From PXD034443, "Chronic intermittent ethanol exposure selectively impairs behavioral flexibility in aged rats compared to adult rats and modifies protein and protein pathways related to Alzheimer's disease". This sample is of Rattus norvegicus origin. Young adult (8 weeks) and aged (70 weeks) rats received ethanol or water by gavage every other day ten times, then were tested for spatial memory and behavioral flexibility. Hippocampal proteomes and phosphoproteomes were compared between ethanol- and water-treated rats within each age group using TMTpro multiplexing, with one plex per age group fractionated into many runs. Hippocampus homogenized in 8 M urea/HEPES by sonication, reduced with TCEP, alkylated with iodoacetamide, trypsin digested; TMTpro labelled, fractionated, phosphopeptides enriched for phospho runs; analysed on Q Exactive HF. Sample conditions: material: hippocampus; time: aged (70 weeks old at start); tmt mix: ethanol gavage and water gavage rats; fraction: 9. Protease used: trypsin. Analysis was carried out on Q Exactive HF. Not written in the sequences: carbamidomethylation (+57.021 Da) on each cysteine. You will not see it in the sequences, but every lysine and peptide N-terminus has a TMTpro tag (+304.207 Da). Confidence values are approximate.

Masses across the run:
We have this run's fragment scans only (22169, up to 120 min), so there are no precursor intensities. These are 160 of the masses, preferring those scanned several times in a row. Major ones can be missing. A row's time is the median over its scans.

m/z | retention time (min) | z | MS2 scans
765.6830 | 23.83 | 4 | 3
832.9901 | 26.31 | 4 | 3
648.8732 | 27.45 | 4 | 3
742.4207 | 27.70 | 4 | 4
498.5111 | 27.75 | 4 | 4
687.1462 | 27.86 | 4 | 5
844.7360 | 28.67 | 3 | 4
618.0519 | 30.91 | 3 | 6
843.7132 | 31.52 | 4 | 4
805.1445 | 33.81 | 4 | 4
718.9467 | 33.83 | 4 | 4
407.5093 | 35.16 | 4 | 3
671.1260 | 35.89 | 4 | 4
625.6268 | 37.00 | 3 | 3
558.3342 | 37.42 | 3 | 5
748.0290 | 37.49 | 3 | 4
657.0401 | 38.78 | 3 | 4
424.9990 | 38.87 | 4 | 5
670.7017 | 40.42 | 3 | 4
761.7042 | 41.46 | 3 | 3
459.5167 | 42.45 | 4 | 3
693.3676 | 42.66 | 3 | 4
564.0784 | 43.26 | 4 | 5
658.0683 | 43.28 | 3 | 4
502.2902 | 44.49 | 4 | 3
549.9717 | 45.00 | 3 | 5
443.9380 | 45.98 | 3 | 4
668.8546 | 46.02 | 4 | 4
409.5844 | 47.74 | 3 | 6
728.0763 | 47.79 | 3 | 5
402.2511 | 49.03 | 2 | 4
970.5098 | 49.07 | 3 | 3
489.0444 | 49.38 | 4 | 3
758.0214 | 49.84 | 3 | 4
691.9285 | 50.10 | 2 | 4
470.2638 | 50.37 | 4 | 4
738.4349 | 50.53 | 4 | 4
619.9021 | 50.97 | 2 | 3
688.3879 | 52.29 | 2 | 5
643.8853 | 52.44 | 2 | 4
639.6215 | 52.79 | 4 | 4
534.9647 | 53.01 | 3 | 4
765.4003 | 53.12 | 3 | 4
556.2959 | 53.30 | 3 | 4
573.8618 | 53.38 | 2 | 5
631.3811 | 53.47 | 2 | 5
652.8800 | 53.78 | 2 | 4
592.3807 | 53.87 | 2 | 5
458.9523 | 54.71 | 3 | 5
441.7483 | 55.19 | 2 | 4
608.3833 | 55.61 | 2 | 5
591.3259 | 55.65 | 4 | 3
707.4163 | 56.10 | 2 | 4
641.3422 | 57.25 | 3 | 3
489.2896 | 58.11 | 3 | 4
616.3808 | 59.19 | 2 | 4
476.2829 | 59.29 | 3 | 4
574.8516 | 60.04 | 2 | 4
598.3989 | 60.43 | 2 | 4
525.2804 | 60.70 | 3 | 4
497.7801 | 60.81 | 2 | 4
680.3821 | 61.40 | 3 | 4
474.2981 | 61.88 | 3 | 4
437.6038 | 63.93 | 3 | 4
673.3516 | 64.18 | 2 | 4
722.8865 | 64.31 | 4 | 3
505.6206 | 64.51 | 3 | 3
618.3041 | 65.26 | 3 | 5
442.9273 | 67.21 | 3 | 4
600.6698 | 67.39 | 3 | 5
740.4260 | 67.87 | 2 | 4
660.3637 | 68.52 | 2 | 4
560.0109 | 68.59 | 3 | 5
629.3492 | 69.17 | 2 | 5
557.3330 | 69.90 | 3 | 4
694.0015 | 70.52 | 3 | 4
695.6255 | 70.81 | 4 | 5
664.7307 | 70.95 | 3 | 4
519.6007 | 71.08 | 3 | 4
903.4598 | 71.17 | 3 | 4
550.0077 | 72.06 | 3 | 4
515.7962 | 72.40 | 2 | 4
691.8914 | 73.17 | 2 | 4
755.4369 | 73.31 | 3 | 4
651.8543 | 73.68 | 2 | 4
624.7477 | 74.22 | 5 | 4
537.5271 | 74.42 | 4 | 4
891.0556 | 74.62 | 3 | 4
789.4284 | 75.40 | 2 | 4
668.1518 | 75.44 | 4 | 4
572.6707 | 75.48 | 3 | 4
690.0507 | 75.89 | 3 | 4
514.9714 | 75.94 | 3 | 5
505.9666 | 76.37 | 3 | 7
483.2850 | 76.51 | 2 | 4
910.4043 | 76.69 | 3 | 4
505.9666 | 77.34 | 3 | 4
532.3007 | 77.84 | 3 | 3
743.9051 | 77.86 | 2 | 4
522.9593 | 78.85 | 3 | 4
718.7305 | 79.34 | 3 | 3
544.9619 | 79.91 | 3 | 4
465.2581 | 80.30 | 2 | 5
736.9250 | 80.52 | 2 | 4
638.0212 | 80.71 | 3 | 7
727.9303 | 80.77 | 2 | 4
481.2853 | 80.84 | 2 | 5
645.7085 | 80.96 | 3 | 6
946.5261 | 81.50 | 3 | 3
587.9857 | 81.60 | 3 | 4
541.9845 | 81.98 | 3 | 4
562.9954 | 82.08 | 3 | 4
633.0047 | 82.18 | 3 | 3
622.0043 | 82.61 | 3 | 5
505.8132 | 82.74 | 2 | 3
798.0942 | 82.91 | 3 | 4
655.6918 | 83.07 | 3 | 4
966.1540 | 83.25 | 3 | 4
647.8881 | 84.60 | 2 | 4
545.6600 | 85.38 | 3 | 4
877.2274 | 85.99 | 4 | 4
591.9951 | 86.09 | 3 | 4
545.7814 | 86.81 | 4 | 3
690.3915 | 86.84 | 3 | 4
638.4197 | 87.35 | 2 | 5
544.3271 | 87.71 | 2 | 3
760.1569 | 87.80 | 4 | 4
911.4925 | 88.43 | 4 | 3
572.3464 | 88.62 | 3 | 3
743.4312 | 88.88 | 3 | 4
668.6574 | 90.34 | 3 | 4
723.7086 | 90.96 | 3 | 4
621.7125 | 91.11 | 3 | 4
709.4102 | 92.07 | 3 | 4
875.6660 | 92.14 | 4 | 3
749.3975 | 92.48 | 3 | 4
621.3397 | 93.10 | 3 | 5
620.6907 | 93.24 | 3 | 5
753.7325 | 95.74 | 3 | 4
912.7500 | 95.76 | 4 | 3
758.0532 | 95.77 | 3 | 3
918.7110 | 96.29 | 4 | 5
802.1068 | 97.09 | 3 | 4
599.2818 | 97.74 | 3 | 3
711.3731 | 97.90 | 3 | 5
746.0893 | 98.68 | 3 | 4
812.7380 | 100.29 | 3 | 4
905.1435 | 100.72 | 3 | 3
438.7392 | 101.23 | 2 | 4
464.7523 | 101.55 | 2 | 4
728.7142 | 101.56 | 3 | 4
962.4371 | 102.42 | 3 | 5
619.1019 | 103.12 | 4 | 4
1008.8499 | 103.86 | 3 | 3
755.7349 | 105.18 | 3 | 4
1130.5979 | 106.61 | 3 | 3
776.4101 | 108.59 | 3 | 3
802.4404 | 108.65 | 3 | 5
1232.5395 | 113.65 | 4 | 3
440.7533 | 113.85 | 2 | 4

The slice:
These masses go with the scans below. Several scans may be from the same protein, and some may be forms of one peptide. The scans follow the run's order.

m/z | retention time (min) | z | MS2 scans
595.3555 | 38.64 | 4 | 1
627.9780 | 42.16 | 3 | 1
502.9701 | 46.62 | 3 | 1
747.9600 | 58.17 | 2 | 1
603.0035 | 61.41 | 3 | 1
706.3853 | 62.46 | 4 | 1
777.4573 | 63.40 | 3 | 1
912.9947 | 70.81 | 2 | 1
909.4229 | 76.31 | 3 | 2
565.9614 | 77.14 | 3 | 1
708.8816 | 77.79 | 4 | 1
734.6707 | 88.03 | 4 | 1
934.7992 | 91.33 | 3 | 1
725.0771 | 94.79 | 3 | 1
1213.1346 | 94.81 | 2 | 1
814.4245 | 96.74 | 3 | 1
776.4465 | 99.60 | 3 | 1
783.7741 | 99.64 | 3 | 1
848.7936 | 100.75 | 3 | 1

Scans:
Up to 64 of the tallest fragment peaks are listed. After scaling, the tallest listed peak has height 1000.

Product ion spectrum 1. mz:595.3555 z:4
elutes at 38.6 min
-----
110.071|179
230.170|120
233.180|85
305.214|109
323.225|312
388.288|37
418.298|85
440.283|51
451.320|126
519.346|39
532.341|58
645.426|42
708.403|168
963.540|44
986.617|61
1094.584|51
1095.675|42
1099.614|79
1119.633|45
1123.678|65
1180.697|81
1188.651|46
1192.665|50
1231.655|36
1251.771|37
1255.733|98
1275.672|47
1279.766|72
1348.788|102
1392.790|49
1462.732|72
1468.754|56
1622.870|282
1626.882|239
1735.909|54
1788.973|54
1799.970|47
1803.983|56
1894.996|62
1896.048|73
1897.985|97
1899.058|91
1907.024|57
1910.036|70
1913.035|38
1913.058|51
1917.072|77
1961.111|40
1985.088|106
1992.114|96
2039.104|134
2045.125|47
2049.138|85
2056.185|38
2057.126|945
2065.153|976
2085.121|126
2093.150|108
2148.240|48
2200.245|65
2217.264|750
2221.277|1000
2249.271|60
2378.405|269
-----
Interpreted peaks: no ion series assigned
Best candidate: none found

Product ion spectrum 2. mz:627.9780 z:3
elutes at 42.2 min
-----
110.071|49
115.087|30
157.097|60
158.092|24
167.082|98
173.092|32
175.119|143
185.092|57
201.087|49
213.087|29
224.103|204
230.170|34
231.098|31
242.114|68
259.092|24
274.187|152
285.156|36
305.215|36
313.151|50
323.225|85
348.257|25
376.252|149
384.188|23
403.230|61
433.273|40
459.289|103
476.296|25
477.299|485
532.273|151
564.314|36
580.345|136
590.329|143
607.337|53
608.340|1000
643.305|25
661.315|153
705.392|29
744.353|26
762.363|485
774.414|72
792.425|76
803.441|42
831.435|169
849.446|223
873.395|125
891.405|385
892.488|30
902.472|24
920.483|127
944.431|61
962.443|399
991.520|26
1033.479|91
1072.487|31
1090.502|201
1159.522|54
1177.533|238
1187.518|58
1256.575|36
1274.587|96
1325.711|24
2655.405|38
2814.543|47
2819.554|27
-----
Interpreted peaks: 175.119 -> y1; 274.187 -> y2; 403.230 -> y3; 532.273 -> y4; 661.315 -> y5; 762.363 -> y6; 891.405 -> y7; 962.443 -> y8; 1033.479 -> y9; 1090.502 -> y10; 1177.533 -> y11; 1274.587 -> y12; 376.252 -> b1; 477.299 -> b2; 608.340 -> b3; 705.392 -> b4; 792.425 -> b5; 849.446 -> b6; 920.483 -> b7; 991.520 -> b8; 158.092 -> y1-NH3; 643.305 -> y5-H2O; 744.353 -> y6-H2O; 873.395 -> y7-H2O; 944.431 -> y8-H2O; 1072.487 -> y10-H2O; 1159.522 -> y11-H2O; 1256.575 -> y12-H2O; 459.289 -> b2-H2O; 590.329 -> b3-H2O; 774.414 -> b5-H2O; 831.435 -> b6-H2O; 902.472 -> b7-H2O; 348.257 -> a1; 580.345 -> a3; 892.488 -> a7; 157.097 -> internal PS-CO; 167.082 -> internal PS-H2O; 173.092 -> internal AE-CO; 185.092 -> internal PS; 201.087 -> internal AE; 213.087 -> internal ET-H2O; 224.103 -> internal PSG-H2O; 231.098 -> internal ET; 242.114 -> internal PSG; 259.092 -> internal EE; 313.151 -> internal PSGA; 384.188 -> internal PSGAA; 305.215 -> tag ion
Best candidate: ATMPSGAAETEEEVR
How sure: confident, 99%
Source protein: Rho guanine nucleotide exchange factor 28 (Arhgef28, P0C6P5)

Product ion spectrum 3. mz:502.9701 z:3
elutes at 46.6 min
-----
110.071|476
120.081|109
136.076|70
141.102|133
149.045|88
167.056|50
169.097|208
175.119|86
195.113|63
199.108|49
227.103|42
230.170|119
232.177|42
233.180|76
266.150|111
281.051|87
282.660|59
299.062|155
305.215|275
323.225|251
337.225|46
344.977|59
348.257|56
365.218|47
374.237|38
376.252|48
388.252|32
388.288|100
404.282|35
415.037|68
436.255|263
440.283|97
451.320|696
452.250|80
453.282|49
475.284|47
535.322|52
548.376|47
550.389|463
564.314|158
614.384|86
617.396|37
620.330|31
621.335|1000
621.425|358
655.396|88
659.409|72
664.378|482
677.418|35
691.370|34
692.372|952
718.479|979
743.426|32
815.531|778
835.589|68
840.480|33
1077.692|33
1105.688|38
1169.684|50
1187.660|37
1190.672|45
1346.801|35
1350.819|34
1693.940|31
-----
Interpreted peaks: 451.320 -> y1; 550.389 -> y2; 621.425 -> y3; 718.479 -> y4; 815.531 -> y5; 436.255 -> b1; 564.314 -> b2; 621.335 -> b3; 692.372 -> b4; 664.378 -> a4; 141.102 -> internal AP-CO; 169.097 -> internal AP; 195.113 -> internal PP; 266.150 -> internal APP; 365.218 -> internal PPAV; 305.215 -> tag ion
Best candidate: MQGAPPAVK
How sure: confident, 99%
Source protein: SET binding factor 1 (Sbf1, M0RAP5)

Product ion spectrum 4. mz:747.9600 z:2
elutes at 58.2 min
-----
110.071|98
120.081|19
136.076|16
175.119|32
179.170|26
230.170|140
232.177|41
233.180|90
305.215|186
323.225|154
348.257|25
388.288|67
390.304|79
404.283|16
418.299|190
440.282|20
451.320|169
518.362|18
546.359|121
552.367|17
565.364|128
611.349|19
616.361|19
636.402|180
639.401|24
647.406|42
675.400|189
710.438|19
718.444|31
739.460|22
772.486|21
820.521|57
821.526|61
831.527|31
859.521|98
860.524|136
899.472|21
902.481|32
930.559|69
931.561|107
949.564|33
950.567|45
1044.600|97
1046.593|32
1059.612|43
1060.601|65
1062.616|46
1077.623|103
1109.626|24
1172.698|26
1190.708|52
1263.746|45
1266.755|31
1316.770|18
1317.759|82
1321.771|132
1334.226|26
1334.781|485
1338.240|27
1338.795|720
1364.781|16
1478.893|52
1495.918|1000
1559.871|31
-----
Interpreted peaks: 451.320 -> y1; 565.364 -> y2; 636.402 -> y3; 820.521 -> y5; 949.564 -> y6; 1077.623 -> y7; 418.299 -> b1; 546.359 -> b2; 675.400 -> b3; 859.521 -> b5; 930.559 -> b6; 1044.600 -> b7; 931.561 -> y6-H2O; 1059.612 -> y7-H2O; 1060.601 -> y7-NH3; 390.304 -> a1; 518.362 -> a2; 647.406 -> a3; 831.527 -> a5; 305.215 -> tag ion
Best candidate: LQEALANK
How sure: confident, 99%
Source protein: Golgin A3 (Golga3, D3ZLD5)

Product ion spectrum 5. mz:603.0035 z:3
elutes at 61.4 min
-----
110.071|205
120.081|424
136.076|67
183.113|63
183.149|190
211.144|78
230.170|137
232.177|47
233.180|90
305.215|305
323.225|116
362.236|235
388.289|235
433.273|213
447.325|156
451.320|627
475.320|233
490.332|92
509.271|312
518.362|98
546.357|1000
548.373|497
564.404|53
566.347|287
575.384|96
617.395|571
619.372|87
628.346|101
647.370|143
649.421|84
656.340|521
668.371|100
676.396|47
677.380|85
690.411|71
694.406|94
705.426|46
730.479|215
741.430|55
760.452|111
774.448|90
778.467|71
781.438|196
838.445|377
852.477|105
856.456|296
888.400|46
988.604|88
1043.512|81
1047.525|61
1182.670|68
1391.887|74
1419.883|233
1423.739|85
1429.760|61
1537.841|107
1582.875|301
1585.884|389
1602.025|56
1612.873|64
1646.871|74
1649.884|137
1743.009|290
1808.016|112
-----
Interpreted peaks: 451.320 -> y1; 566.347 -> y2; 694.406 -> y3; 781.438 -> y4; 852.477 -> y5; 362.236 -> b1; 509.271 -> b2; 656.340 -> b3; 856.456 -> b5; 676.396 -> y3-H2O; 677.380 -> y3-NH3; 705.426 -> b4-CH4SO; 838.445 -> b5-H2O; 628.346 -> a3; 120.081 -> F immonium; 305.215 -> tag ion
Best candidate: GM[Oxidation]FLSVASQDK
How sure: confident, 99%
Source protein: Sushi domain containing 2 (Susd2, A0A0G2K0Q8)
Another precursor seems to contribute: QLALAEGKPIETPK, charge 4, m/z 602.62; its peaks: 546.357 -> b2; 548.373 -> y2; 617.395 -> b3; 649.421 -> y3; 730.479 -> b4; 778.467 -> y4; 988.604 -> y6; 1419.883 -> b8

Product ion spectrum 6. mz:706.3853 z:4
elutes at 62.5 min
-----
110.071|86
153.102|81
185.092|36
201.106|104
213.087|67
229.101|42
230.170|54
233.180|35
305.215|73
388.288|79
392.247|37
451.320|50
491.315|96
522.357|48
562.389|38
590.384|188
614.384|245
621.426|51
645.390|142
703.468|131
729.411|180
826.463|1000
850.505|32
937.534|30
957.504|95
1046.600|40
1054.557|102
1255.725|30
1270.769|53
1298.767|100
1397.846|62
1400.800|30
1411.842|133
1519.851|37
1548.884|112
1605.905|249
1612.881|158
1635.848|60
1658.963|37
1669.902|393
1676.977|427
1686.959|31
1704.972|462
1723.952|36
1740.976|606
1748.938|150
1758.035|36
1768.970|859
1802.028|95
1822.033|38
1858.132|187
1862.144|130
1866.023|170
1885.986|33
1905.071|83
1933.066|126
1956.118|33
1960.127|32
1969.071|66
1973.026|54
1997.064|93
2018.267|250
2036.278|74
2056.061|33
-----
Interpreted peaks: 614.384 -> y2; 729.411 -> y3; 826.463 -> y4; 957.504 -> y5; 1054.557 -> y6; 1635.848 -> y12; 1748.938 -> y13; 1885.986 -> y14; 1973.026 -> y15; 392.247 -> b1; 491.315 -> b2; 590.384 -> b3; 703.468 -> b4; 850.505 -> b5; 937.534 -> b6; 1400.800 -> b10; 1612.881 -> b12; 1669.902 -> b13; 1768.970 -> b14; 1866.023 -> b15; 1997.064 -> b16; 2056.061 -> y16-CH4SO; 1548.884 -> b12-CH4SO; 1605.905 -> b13-CH4SO; 1704.972 -> b14-CH4SO; 1802.028 -> b15-CH4SO; 1933.066 -> b16-CH4SO; 562.389 -> a3; 1740.976 -> a14; 1969.071 -> a16; 185.092 -> internal PD-CO; 201.106 -> internal PM-CO; 213.087 -> internal PD; 229.101 -> internal PM; 645.390 -> internal PDK; 110.071 -> H immonium; 305.215 -> tag ion
Best candidate: SVVLM[Oxidation]SHLGRPDGVPMPDKY
How sure: confident, 99%
Source protein: Phosphoglycerate kinase 1 (Pgk1, P16617)

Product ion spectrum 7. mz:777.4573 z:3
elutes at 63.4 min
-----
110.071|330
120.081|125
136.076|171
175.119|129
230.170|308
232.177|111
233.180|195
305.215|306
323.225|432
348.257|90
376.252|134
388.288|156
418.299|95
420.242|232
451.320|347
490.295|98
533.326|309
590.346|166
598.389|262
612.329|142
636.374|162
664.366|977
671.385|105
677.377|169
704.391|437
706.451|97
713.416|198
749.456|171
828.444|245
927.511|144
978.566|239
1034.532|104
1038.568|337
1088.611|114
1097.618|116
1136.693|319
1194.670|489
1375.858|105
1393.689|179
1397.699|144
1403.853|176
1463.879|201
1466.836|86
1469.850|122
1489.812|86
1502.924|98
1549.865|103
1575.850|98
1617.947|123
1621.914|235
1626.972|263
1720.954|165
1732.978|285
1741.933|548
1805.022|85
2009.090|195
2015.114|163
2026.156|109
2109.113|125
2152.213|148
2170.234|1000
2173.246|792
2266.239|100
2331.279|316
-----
Interpreted peaks: 451.320 -> y1; 598.389 -> y2; 713.416 -> y3; 828.444 -> y4; 927.511 -> y5; 1097.618 -> y7; 1194.670 -> y8; 1626.972 -> y9; 376.252 -> b1; 490.295 -> b2; 704.391 -> b4; 1136.693 -> b5; 1403.853 -> b8; 1502.924 -> b9; 1617.947 -> b10; 1732.978 -> b11; 348.257 -> a1; 1375.858 -> a8; 120.081 -> F immonium; 305.215 -> tag ion
Best candidate: ANVDKPGLVDDFK
How sure: confident, 99%
Source protein: ATP synthase peripheral stalk subunit d, mitochondrial (Atp5pd, P31399)

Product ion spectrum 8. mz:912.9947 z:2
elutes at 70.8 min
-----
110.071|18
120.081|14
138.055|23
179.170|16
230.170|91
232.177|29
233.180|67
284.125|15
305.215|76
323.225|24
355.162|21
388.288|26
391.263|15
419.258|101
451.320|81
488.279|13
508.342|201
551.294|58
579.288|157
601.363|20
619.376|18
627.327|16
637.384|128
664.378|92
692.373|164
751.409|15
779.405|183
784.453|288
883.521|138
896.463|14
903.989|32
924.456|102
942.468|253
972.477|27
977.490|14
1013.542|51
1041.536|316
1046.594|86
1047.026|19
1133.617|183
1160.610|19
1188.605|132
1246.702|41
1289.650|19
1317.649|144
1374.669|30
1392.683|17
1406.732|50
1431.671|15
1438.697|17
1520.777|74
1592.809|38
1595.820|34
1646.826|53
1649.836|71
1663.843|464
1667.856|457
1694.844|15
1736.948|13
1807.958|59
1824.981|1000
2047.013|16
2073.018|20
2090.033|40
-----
Interpreted peaks: 451.320 -> y1; 508.342 -> y2; 637.384 -> y3; 784.453 -> y4; 883.521 -> y5; 1046.594 -> y6; 1133.617 -> y7; 1246.702 -> y8; 1406.732 -> y9; 419.258 -> b1; 579.288 -> b2; 692.373 -> b3; 779.405 -> b4; 942.468 -> b5; 1041.536 -> b6; 1188.605 -> b7; 1317.649 -> b8; 1374.669 -> b9; 619.376 -> y3-H2O; 924.456 -> b5-H2O; 391.263 -> a1; 551.294 -> a2; 664.378 -> a3; 751.409 -> a4; 1013.542 -> a6; 1160.610 -> a7; 1289.650 -> a8; 903.989 -> precursor-H2O++; 1824.981 -> precursor; 120.081 -> F immonium; 305.215 -> tag ion
Best candidate: NCISYVFEGK
How sure: confident, 99%
Source protein: SET binding factor 1 (Sbf1, M0RAP5)

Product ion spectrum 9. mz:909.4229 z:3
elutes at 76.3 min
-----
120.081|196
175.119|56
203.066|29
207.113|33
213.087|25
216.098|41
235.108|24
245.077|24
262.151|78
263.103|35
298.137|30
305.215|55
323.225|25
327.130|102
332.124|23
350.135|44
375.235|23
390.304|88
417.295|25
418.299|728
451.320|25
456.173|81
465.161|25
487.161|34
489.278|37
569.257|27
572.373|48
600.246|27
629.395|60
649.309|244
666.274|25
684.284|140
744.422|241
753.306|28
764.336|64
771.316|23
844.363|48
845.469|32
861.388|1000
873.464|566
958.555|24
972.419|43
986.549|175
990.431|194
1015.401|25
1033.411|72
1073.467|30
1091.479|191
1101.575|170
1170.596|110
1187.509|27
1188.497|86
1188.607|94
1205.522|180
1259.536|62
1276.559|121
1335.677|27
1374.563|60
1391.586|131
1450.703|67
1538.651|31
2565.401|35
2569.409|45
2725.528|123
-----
Interpreted peaks: 175.119 -> y1; 262.151 -> y2; 375.235 -> y3; 489.278 -> y4; 649.309 -> y5; 764.336 -> y6; 861.388 -> y7; 990.431 -> y8; 1091.479 -> y9; 1205.522 -> y10; 1276.559 -> y11; 1391.586 -> y12; 1538.651 -> y13; 418.299 -> b1; 572.373 -> b3; 629.395 -> b4; 744.422 -> b5; 873.464 -> b6; 986.549 -> b7; 1101.575 -> b8; 1188.607 -> b9; 1335.677 -> b10; 1450.703 -> b11; 844.363 -> y7-NH3; 972.419 -> y8-H2O; 1073.467 -> y9-H2O; 1187.509 -> y10-H2O; 1188.497 -> y10-NH3; 1259.536 -> y11-NH3; 1374.563 -> y12-NH3; 1170.596 -> b9-H2O; 390.304 -> a1; 845.469 -> a6; 958.555 -> a7; 203.066 -> internal DS; 207.113 -> internal SF-CO; 213.087 -> internal PD; 216.098 -> internal NT; 235.108 -> internal SF; 245.077 -> internal DE; 263.103 -> internal FD; 327.130 -> internal PGGD; 332.124 -> internal DSF-H2O; 350.135 -> internal DSF; 456.173 -> internal PGGDE; 465.161 -> internal DSFD; 487.161 -> internal PDCN; 569.257 -> internal PGGDEL; 600.246 -> internal PDCNI; 120.081 -> F immonium; 305.215 -> tag ion
Best candidate: LPGGDELDSFDANTEPDCNISR
How sure: confident, 99%
Source protein: Rho guanine nucleotide exchange factor 28 (Arhgef28, P0C6P5)

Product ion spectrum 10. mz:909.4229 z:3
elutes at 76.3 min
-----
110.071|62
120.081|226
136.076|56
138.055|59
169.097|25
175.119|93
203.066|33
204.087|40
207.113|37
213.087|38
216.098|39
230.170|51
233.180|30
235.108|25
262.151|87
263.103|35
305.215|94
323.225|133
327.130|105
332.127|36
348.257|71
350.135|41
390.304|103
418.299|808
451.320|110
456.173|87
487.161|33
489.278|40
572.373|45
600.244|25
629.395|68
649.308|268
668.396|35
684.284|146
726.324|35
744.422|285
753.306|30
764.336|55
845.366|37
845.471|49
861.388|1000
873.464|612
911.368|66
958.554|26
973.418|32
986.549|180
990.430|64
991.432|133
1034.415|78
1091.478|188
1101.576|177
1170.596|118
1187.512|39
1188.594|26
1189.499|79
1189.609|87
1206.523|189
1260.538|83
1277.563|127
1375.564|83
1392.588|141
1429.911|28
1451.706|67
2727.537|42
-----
Same precursor as scan 9 and at about the same time. Shared peaks include that scan's y1, y2, y4, y5, y6, y7, y8 and y9.
Interpreted peaks: 175.119 -> y1; 262.151 -> y2; 489.278 -> y4; 649.308 -> y5; 764.336 -> y6; 861.388 -> y7; 990.430 -> y8; 1091.478 -> y9; 418.299 -> b1; 572.373 -> b3; 629.395 -> b4; 744.422 -> b5; 873.464 -> b6; 986.549 -> b7; 1101.576 -> b8; 1187.512 -> y10-H2O; 1170.596 -> b9-H2O; 390.304 -> a1; 845.471 -> a6; 958.554 -> a7; 203.066 -> internal DS; 207.113 -> internal SF-CO; 213.087 -> internal PD; 216.098 -> internal NT; 235.108 -> internal SF; 263.103 -> internal FD; 327.130 -> internal PGGD; 332.127 -> internal DSF-H2O; 350.135 -> internal DSF; 456.173 -> internal PGGDE; 487.161 -> internal PDCN; 600.244 -> internal PDCNI; 120.081 -> F immonium; 305.215 -> tag ion
Best candidate: LPGGDELDSFDANTEPDCNISR
How sure: confident, 99%
Source protein: Rho guanine nucleotide exchange factor 28 (Arhgef28, P0C6P5)

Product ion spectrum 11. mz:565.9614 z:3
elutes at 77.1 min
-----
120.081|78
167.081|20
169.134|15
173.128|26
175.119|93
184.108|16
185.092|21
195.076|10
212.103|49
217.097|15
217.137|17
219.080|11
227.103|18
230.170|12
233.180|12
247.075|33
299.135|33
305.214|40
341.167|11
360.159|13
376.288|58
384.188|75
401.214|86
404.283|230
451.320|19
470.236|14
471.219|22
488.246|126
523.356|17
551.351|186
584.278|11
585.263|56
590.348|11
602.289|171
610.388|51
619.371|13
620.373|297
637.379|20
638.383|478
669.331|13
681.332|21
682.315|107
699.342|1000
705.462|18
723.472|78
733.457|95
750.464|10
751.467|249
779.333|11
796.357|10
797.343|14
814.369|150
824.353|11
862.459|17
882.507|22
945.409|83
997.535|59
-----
Interpreted peaks: 175.119 -> y1; 401.214 -> y3; 488.246 -> y4; 602.289 -> y5; 699.342 -> y6; 814.369 -> y7; 945.409 -> y8; 404.283 -> b1; 551.351 -> b2; 638.383 -> b3; 751.467 -> b4; 882.507 -> b5; 997.535 -> b6; 384.188 -> y3-NH3; 470.236 -> y4-H2O; 471.219 -> y4-NH3; 584.278 -> y5-H2O; 585.263 -> y5-NH3; 681.332 -> y6-H2O; 682.315 -> y6-NH3; 341.167 -> y6-H2O++; 796.357 -> y7-H2O; 797.343 -> y7-NH3; 620.373 -> b3-H2O; 733.457 -> b4-H2O; 376.288 -> a1; 523.356 -> a2; 610.388 -> a3; 723.472 -> a4; 167.081 -> internal SP-H2O; 184.108 -> internal PN-CO; 185.092 -> internal SP; 212.103 -> internal PN; 219.080 -> internal MD-CO; 227.103 -> internal PE; 247.075 -> internal MD; 299.135 -> internal PNS; 360.159 -> internal LMD; 120.081 -> F immonium; 305.214 -> tag ion
Best candidate: VFSLMDPNSPER
How sure: confident, 99%
Source protein: Sad1 and UNC84 domain containing 1 (Get4, A0A8I6A965)

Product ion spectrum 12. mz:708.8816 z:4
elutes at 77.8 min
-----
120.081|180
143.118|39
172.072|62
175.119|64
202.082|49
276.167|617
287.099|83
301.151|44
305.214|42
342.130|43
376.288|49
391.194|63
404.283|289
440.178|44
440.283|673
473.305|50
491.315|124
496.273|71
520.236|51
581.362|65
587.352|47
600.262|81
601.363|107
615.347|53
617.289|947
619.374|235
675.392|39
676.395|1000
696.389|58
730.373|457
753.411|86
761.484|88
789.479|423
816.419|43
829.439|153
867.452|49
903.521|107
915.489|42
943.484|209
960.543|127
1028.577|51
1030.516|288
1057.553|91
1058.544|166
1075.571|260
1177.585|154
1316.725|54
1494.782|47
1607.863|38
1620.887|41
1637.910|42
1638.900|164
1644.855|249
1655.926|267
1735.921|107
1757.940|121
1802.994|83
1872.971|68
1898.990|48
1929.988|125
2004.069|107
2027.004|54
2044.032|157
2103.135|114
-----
Interpreted peaks: no ion series assigned
Best candidate: unassigned

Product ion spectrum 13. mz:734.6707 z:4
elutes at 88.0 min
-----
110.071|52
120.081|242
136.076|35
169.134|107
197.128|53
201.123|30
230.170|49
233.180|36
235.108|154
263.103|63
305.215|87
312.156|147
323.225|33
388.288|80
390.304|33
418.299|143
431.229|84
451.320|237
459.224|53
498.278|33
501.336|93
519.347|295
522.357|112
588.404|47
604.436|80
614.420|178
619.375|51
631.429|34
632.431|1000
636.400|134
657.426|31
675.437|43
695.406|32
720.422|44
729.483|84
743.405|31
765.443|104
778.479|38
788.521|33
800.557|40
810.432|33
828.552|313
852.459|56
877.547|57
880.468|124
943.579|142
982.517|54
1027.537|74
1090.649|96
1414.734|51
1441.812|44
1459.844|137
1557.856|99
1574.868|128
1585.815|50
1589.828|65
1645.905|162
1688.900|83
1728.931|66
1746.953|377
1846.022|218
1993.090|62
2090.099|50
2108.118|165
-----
Interpreted peaks: 451.320 -> y1; 522.357 -> y2; 636.400 -> y3; 765.443 -> y4; 880.468 -> y5; 1027.537 -> y6; 1459.844 -> y7; 1574.868 -> y8; 1645.905 -> y9; 1746.953 -> y10; 1846.022 -> y11; 1993.090 -> y12; 2108.118 -> y13; 418.299 -> b1; 519.347 -> b2; 632.431 -> b3; 729.483 -> b4; 828.552 -> b5; 943.579 -> b6; 1090.649 -> b7; 619.375 -> y3-NH3; 1728.931 -> y10-H2O; 2090.099 -> y13-H2O; 501.336 -> b2-H2O; 614.420 -> b3-H2O; 390.304 -> a1; 604.436 -> a3; 800.557 -> a5; 169.134 -> internal PV-CO; 197.128 -> internal PV; 201.123 -> internal VT; 235.108 -> internal DF-CO; 263.103 -> internal DF; 312.156 -> internal PVD; 459.224 -> internal PVDF; 695.406 -> internal DKF; 720.422 -> internal TADK; 810.432 -> internal DKFD; 120.081 -> F immonium; 305.215 -> tag ion
Best candidate: ITLPVDFVTADKFDENAK
How sure: confident, 99%
Source protein: Phosphoglycerate kinase 1 (Pgk1, P16617)

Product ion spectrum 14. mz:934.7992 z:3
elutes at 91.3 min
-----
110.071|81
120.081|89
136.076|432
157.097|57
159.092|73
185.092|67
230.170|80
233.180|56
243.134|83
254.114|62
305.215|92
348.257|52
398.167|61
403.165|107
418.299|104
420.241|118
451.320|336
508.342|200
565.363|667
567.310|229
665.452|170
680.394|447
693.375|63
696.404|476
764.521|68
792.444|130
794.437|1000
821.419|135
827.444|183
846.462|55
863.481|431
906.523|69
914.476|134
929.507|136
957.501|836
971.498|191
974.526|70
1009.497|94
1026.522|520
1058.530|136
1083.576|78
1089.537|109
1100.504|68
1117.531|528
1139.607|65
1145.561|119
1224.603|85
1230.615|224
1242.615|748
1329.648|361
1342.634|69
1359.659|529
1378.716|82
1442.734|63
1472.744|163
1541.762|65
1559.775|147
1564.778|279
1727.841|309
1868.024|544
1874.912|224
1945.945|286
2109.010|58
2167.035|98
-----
Interpreted peaks: 451.320 -> y1; 508.342 -> y2; 565.363 -> y3; 696.404 -> y4; 827.444 -> y5; 914.476 -> y6; 971.498 -> y7; 1058.530 -> y8; 1145.561 -> y9; 1242.615 -> y10; 1329.648 -> y11; 1442.734 -> y12; 420.241 -> b1; 567.310 -> b2; 680.394 -> b3; 794.437 -> b4; 957.501 -> b5; 1117.531 -> b6; 1230.615 -> b7; 1359.659 -> b8; 1472.744 -> b9; 1559.775 -> b10; 1224.603 -> y10-H2O; 1100.504 -> b6-NH3; 1342.634 -> b8-NH3; 1541.762 -> b10-H2O; 929.507 -> a5; 1089.537 -> a6; 157.097 -> internal SP-CO; 185.092 -> internal SP; 243.134 -> internal LE; 403.165 -> internal CLE; 120.081 -> F immonium; 136.076 -> Y immonium; 305.215 -> tag ion
Best candidate: DFLNYCLEISPSSGSMMGGK picked at isotope +1
How sure: confident, 99%
Source protein: Sushi domain containing 2 (Susd2, A0A0G2K0Q8)

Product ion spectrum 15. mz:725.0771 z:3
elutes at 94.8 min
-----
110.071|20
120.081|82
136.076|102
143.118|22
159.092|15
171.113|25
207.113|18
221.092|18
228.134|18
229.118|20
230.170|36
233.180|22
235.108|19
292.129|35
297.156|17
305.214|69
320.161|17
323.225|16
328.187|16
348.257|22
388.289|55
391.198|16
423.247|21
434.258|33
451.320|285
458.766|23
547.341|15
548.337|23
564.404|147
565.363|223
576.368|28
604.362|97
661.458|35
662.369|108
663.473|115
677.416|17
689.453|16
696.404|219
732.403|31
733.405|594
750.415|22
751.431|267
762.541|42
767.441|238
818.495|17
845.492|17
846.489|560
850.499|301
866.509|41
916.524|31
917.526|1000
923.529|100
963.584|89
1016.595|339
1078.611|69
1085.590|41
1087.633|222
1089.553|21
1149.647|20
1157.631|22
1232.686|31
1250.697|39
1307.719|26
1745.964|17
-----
Interpreted peaks: 451.320 -> y1; 565.363 -> y2; 696.404 -> y3; 767.441 -> y4; 866.509 -> y5; 923.529 -> y6; 1157.631 -> y8; 434.258 -> b1; 547.341 -> b2; 662.369 -> b3; 733.405 -> b4; 846.489 -> b5; 917.526 -> b6; 1016.595 -> b7; 1087.633 -> b8; 1250.697 -> b9; 1307.719 -> b10; 548.337 -> y2-NH3; 750.415 -> y4-NH3; 1232.686 -> b9-H2O; 818.495 -> a5; 143.118 -> internal AV-CO; 171.113 -> internal AV; 207.113 -> internal AY-CO; 221.092 -> internal YG; 228.134 -> internal GVA; 229.118 -> internal ID; 235.108 -> internal AY; 292.129 -> internal AYG; 320.161 -> internal YGV; 391.198 -> internal VAYG; 136.076 -> Y immonium; 305.214 -> tag ion
Best candidate: EIDALAVAYGVAMNK
How sure: confident, 99%
Source protein: Mitogen-activated protein kinase kinase kinase 10 (Map3k10, D3ZG83)

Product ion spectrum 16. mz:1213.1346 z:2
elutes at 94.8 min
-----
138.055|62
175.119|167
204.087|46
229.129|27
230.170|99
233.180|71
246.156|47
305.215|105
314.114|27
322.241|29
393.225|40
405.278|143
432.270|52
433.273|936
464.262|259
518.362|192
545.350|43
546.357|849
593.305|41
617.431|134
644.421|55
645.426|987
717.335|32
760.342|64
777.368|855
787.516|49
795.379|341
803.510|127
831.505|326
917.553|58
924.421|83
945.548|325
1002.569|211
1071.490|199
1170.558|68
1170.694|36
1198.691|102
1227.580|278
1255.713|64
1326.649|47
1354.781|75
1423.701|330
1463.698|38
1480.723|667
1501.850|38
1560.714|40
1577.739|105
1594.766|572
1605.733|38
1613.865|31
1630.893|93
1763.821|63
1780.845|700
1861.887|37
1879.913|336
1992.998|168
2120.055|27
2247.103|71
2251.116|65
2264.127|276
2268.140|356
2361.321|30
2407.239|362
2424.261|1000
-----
Interpreted peaks: 175.119 -> y1; 246.156 -> y2; 393.225 -> y3; 464.262 -> y4; 593.305 -> y5; 795.379 -> y6; 924.421 -> y7; 1071.490 -> y8; 1170.558 -> y9; 1227.580 -> y10; 1326.649 -> y11; 1423.701 -> y12; 1480.723 -> y13; 1594.766 -> y14; 1780.845 -> y15; 1879.913 -> y16; 1992.998 -> y17; 433.273 -> b1; 546.357 -> b2; 645.426 -> b3; 831.505 -> b4; 945.548 -> b5; 1002.569 -> b6; 1198.691 -> b8; 1255.713 -> b9; 1354.781 -> b10; 1501.850 -> b11; 1630.893 -> b12; 229.129 -> y2-NH3; 777.368 -> y6-H2O; 1463.698 -> y13-NH3; 1577.739 -> y14-NH3; 1763.821 -> y15-NH3; 1861.887 -> y16-H2O; 1613.865 -> b12-NH3; 405.278 -> a1; 518.362 -> a2; 617.431 -> a3; 803.510 -> a4; 917.553 -> a5; 1170.694 -> a8; 305.215 -> tag ion
Best candidate: QIVWNGPVGVFEW[Oxidation]EAFAR
How sure: fairly confident, 90%
Source protein: Phosphoglycerate kinase 1 (Pgk1, P16617)

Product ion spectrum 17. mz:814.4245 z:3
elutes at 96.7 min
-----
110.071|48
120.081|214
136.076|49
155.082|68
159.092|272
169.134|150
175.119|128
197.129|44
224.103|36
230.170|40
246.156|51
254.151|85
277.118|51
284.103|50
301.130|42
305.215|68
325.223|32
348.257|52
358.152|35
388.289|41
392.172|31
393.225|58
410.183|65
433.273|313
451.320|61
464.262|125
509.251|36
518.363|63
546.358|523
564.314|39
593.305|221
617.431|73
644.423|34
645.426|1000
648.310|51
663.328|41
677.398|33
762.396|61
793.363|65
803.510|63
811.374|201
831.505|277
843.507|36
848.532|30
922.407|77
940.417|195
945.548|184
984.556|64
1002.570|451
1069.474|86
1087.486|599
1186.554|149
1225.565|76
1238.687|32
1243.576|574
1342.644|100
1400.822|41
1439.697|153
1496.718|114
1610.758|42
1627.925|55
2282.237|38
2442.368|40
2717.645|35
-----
Compared with scan 16, the neutral mass is about 16.00 Da heavier. The peaks in common include that scan's b4, b5, b6, y1, y2, y3, y4 and y5. Shifted by that mass: that scan's y6 to 811.374, y7 to 940.417, y8 to 1087.486, y9 to 1186.554, y10 to 1243.576.
Interpreted peaks: 175.119 -> y1; 246.156 -> y2; 393.225 -> y3; 464.262 -> y4; 593.305 -> y5; 811.374 -> y6; 940.417 -> y7; 1087.486 -> y8; 1186.554 -> y9; 1243.576 -> y10; 1342.644 -> y11; 1439.697 -> y12; 1496.718 -> y13; 1610.758 -> y14; 433.273 -> b1; 546.358 -> b2; 645.426 -> b3; 831.505 -> b4; 945.548 -> b5; 1002.570 -> b6; 793.363 -> y6-H2O; 922.407 -> y7-H2O; 1069.474 -> y8-H2O; 1225.565 -> y10-H2O; 984.556 -> b6-H2O; 1238.687 -> b9-NH3; 518.363 -> a2; 617.431 -> a3; 803.510 -> a4; 155.082 -> internal GP; 169.134 -> internal PV-CO; 197.129 -> internal PV; 254.151 -> internal GPV; 277.118 -> internal FE; 301.130 -> internal WN; 358.152 -> internal WNG; 120.081 -> F immonium; 159.092 -> W immonium; 305.215 -> tag ion
Best candidate: QIVWNGPVGVFEW[Dioxidation]EAFAR
How sure: fairly confident, 90%
Source protein: Phosphoglycerate kinase 1 (Pgk1, P16617)

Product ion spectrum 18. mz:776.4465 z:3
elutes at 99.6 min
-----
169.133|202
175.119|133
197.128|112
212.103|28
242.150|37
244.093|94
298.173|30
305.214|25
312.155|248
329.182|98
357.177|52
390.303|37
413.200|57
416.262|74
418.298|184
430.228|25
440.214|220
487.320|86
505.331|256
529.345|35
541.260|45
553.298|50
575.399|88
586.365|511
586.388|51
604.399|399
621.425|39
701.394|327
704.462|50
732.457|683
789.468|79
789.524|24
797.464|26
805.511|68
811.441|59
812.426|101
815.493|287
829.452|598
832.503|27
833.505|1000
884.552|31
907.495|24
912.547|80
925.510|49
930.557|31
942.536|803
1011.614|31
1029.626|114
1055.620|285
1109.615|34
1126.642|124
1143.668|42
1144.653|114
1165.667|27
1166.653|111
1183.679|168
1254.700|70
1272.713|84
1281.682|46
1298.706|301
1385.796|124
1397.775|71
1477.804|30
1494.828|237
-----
Interpreted peaks: 175.119 -> y1; 416.262 -> y3; 529.345 -> y4; 586.365 -> y5; 701.394 -> y6; 829.452 -> y7; 942.536 -> y8; 1055.620 -> y9; 1183.679 -> y10; 1298.706 -> y11; 1397.775 -> y12; 1494.828 -> y13; 418.298 -> b1; 505.331 -> b2; 604.399 -> b3; 732.457 -> b4; 833.505 -> b5; 930.557 -> b6; 1029.626 -> b7; 1144.653 -> b8; 1272.713 -> b9; 1385.796 -> b10; 811.441 -> y7-H2O; 812.426 -> y7-NH3; 925.510 -> y8-NH3; 1165.667 -> y10-H2O; 1166.653 -> y10-NH3; 1281.682 -> y11-NH3; 1477.804 -> y13-NH3; 487.320 -> b2-H2O; 586.388 -> b3-H2O; 815.493 -> b5-H2O; 912.547 -> b6-H2O; 1011.614 -> b7-H2O; 1126.642 -> b8-H2O; 1254.700 -> b9-H2O; 390.303 -> a1; 704.462 -> a4; 805.511 -> a5; 169.133 -> internal PV-CO; 197.128 -> internal PV; 242.150 -> internal QL; 244.093 -> internal DQ; 312.155 -> internal PVD; 329.182 -> internal VQT; 357.177 -> internal DQL; 413.200 -> internal TPVD; 440.214 -> internal PVDQ; 553.298 -> internal PVDQL; 305.214 -> tag ion
Best candidate: ISVQTPVDQLLQDGLQLR
How sure: confident, 99%
Source protein: SET binding factor 1 (Sbf1, M0RAP5)

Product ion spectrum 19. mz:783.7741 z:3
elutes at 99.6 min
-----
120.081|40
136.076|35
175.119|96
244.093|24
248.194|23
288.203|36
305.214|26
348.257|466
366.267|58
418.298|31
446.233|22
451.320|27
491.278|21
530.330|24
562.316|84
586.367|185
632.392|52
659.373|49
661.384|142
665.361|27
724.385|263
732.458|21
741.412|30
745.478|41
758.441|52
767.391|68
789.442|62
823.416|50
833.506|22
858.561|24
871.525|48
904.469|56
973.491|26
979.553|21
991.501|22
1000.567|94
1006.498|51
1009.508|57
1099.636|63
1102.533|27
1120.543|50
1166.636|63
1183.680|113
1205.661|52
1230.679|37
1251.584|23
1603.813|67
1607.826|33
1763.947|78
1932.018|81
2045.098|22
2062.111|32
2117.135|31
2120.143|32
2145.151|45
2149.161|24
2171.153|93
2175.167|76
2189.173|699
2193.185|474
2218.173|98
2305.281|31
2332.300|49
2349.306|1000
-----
Interpreted peaks: 175.119 -> y1; 288.203 -> y2; 586.367 -> y5; 1183.680 -> y10; 1932.018 -> y17; 418.298 -> b1; 732.458 -> b4; 833.506 -> b5; 1166.636 -> b8; 1763.947 -> b13; 2062.111 -> b16; 2045.098 -> b16-NH3; 2349.306 -> precursor; 305.214 -> tag ion
Best candidate: ISVQTPVDQLLQDGLQLR and a sodium ion in place of a proton (+21.982 Da), position not fixed by the fragments
How sure: tentative, 40%
Source protein: SET binding factor 1 (Sbf1, M0RAP5), if the peptide is right

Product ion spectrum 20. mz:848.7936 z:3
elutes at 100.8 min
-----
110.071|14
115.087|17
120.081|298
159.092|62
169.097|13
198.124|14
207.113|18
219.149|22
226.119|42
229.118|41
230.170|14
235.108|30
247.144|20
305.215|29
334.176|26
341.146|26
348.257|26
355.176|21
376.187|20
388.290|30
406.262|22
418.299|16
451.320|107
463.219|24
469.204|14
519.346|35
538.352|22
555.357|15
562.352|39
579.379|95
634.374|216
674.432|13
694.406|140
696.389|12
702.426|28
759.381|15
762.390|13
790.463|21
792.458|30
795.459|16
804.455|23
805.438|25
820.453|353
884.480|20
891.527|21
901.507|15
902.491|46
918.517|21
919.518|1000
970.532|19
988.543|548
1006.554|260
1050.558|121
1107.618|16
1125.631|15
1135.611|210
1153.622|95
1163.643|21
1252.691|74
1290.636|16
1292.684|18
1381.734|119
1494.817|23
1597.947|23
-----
Interpreted peaks: 451.320 -> y1; 579.379 -> y2; 694.406 -> y3; 1050.558 -> y6; 1163.643 -> y7; 1292.684 -> y8; 406.262 -> b1; 519.346 -> b2; 634.374 -> b3; 820.453 -> b4; 919.518 -> b5; 1006.554 -> b6; 1153.622 -> b7; 1252.691 -> b8; 1381.734 -> b9; 1494.817 -> b10; 562.352 -> y2-NH3; 804.455 -> y4-H2O; 805.438 -> y4-NH3; 902.491 -> y5-NH3; 901.507 -> b5-H2O; 988.543 -> b6-H2O; 1135.611 -> b7-H2O; 792.458 -> a4; 891.527 -> a5; 1125.631 -> a7; 198.124 -> internal PQ-CO; 207.113 -> internal SF-CO; 219.149 -> internal FV-CO; 226.119 -> internal PQ; 229.118 -> internal ID; 235.108 -> internal SF; 247.144 -> internal FV; 334.176 -> internal VSF; 341.146 -> internal PQN[Deamidated]; 376.187 -> internal FVE; 463.219 -> internal SFVE; 469.204 -> internal PQN[Deamidated]Q; 120.081 -> F immonium; 159.092 -> W immonium; 305.215 -> tag ion
Best candidate: TIDWVSFVEIMPQN[Deamidated]QK
How sure: confident, 99%
Source protein: ATP synthase peripheral stalk subunit d, mitochondrial (Atp5pd, P31399)

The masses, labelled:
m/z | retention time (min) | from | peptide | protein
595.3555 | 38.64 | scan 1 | unknown | -
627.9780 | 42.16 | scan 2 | ATMPSGAAETEEEVR | Arhgef28
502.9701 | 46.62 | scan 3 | MQGAPPAVK | Sbf1
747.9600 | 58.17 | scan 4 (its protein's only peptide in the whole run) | LQEALANK | Golga3 (rests on one peptide)
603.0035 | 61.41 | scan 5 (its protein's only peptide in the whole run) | GM[Oxidation]FLSVASQDK | Susd2 (rests on one peptide)
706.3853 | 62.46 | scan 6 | SVVLM[Oxidation]SHLGRPDGVPMPDKY | Pgk1
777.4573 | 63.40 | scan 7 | ANVDKPGLVDDFK | Atp5pd
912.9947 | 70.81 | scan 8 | NCISYVFEGK | Sbf1
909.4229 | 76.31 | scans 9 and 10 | LPGGDELDSFDANTEPDCNISR | Arhgef28
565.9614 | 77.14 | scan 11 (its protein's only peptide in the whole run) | VFSLMDPNSPER | Get4 (rests on one peptide)
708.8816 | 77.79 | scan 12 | unknown | -
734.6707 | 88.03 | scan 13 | ITLPVDFVTADKFDENAK | Pgk1
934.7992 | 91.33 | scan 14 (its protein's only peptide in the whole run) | DFLNYCLEISPSSGSMMGGK picked at isotope +1 | Susd2 (rests on one peptide)
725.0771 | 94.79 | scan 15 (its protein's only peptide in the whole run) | EIDALAVAYGVAMNK | Map3k10 (rests on one peptide)
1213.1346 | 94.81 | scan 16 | QIVWNGPVGVFEW[Oxidation]EAFAR | Pgk1
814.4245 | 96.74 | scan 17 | QIVWNGPVGVFEW[Dioxidation]EAFAR | Pgk1
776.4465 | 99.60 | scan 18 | ISVQTPVDQLLQDGLQLR | Sbf1
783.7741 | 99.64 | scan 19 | ISVQTPVDQLLQDGLQLR and a sodium ion in place of a proton (+21.982 Da), position not fixed by the fragments (only a guess) | Sbf1, if the peptide is right
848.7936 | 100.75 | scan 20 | TIDWVSFVEIMPQN[Deamidated]QK | Atp5pd

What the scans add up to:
- Scans 2, 9 and 10: 2 peptides of Rho guanine nucleotide exchange factor 28 (Arhgef28, P0C6P5). These scans cover residues 291-305 and 510-531 of its 1700 residues.
- Scans 3, 8 and 18: 3 peptides of SET binding factor 1 (Sbf1, M0RAP5). These scans cover residues 524-532, 568-577 and 967-984 of its 1893 residues. Scan 19 may belong here too.
- Scans 5 and 14: 2 peptides of Sushi domain containing 2 (Susd2, A0A0G2K0Q8). These scans cover residues 55-74 and 550-560 of its 825 residues.
- Scans 6, 13, 16 and 17: 3 peptides of Phosphoglycerate kinase 1 (Pgk1, P16617). These scans cover residues 57-76, 280-297 and 333-350 of its 417 residues.
- Scans 7 and 20: 2 peptides of ATP synthase peripheral stalk subunit d, mitochondrial (Atp5pd, P31399). These scans cover residues 10-25 and 59-71 of its 161 residues.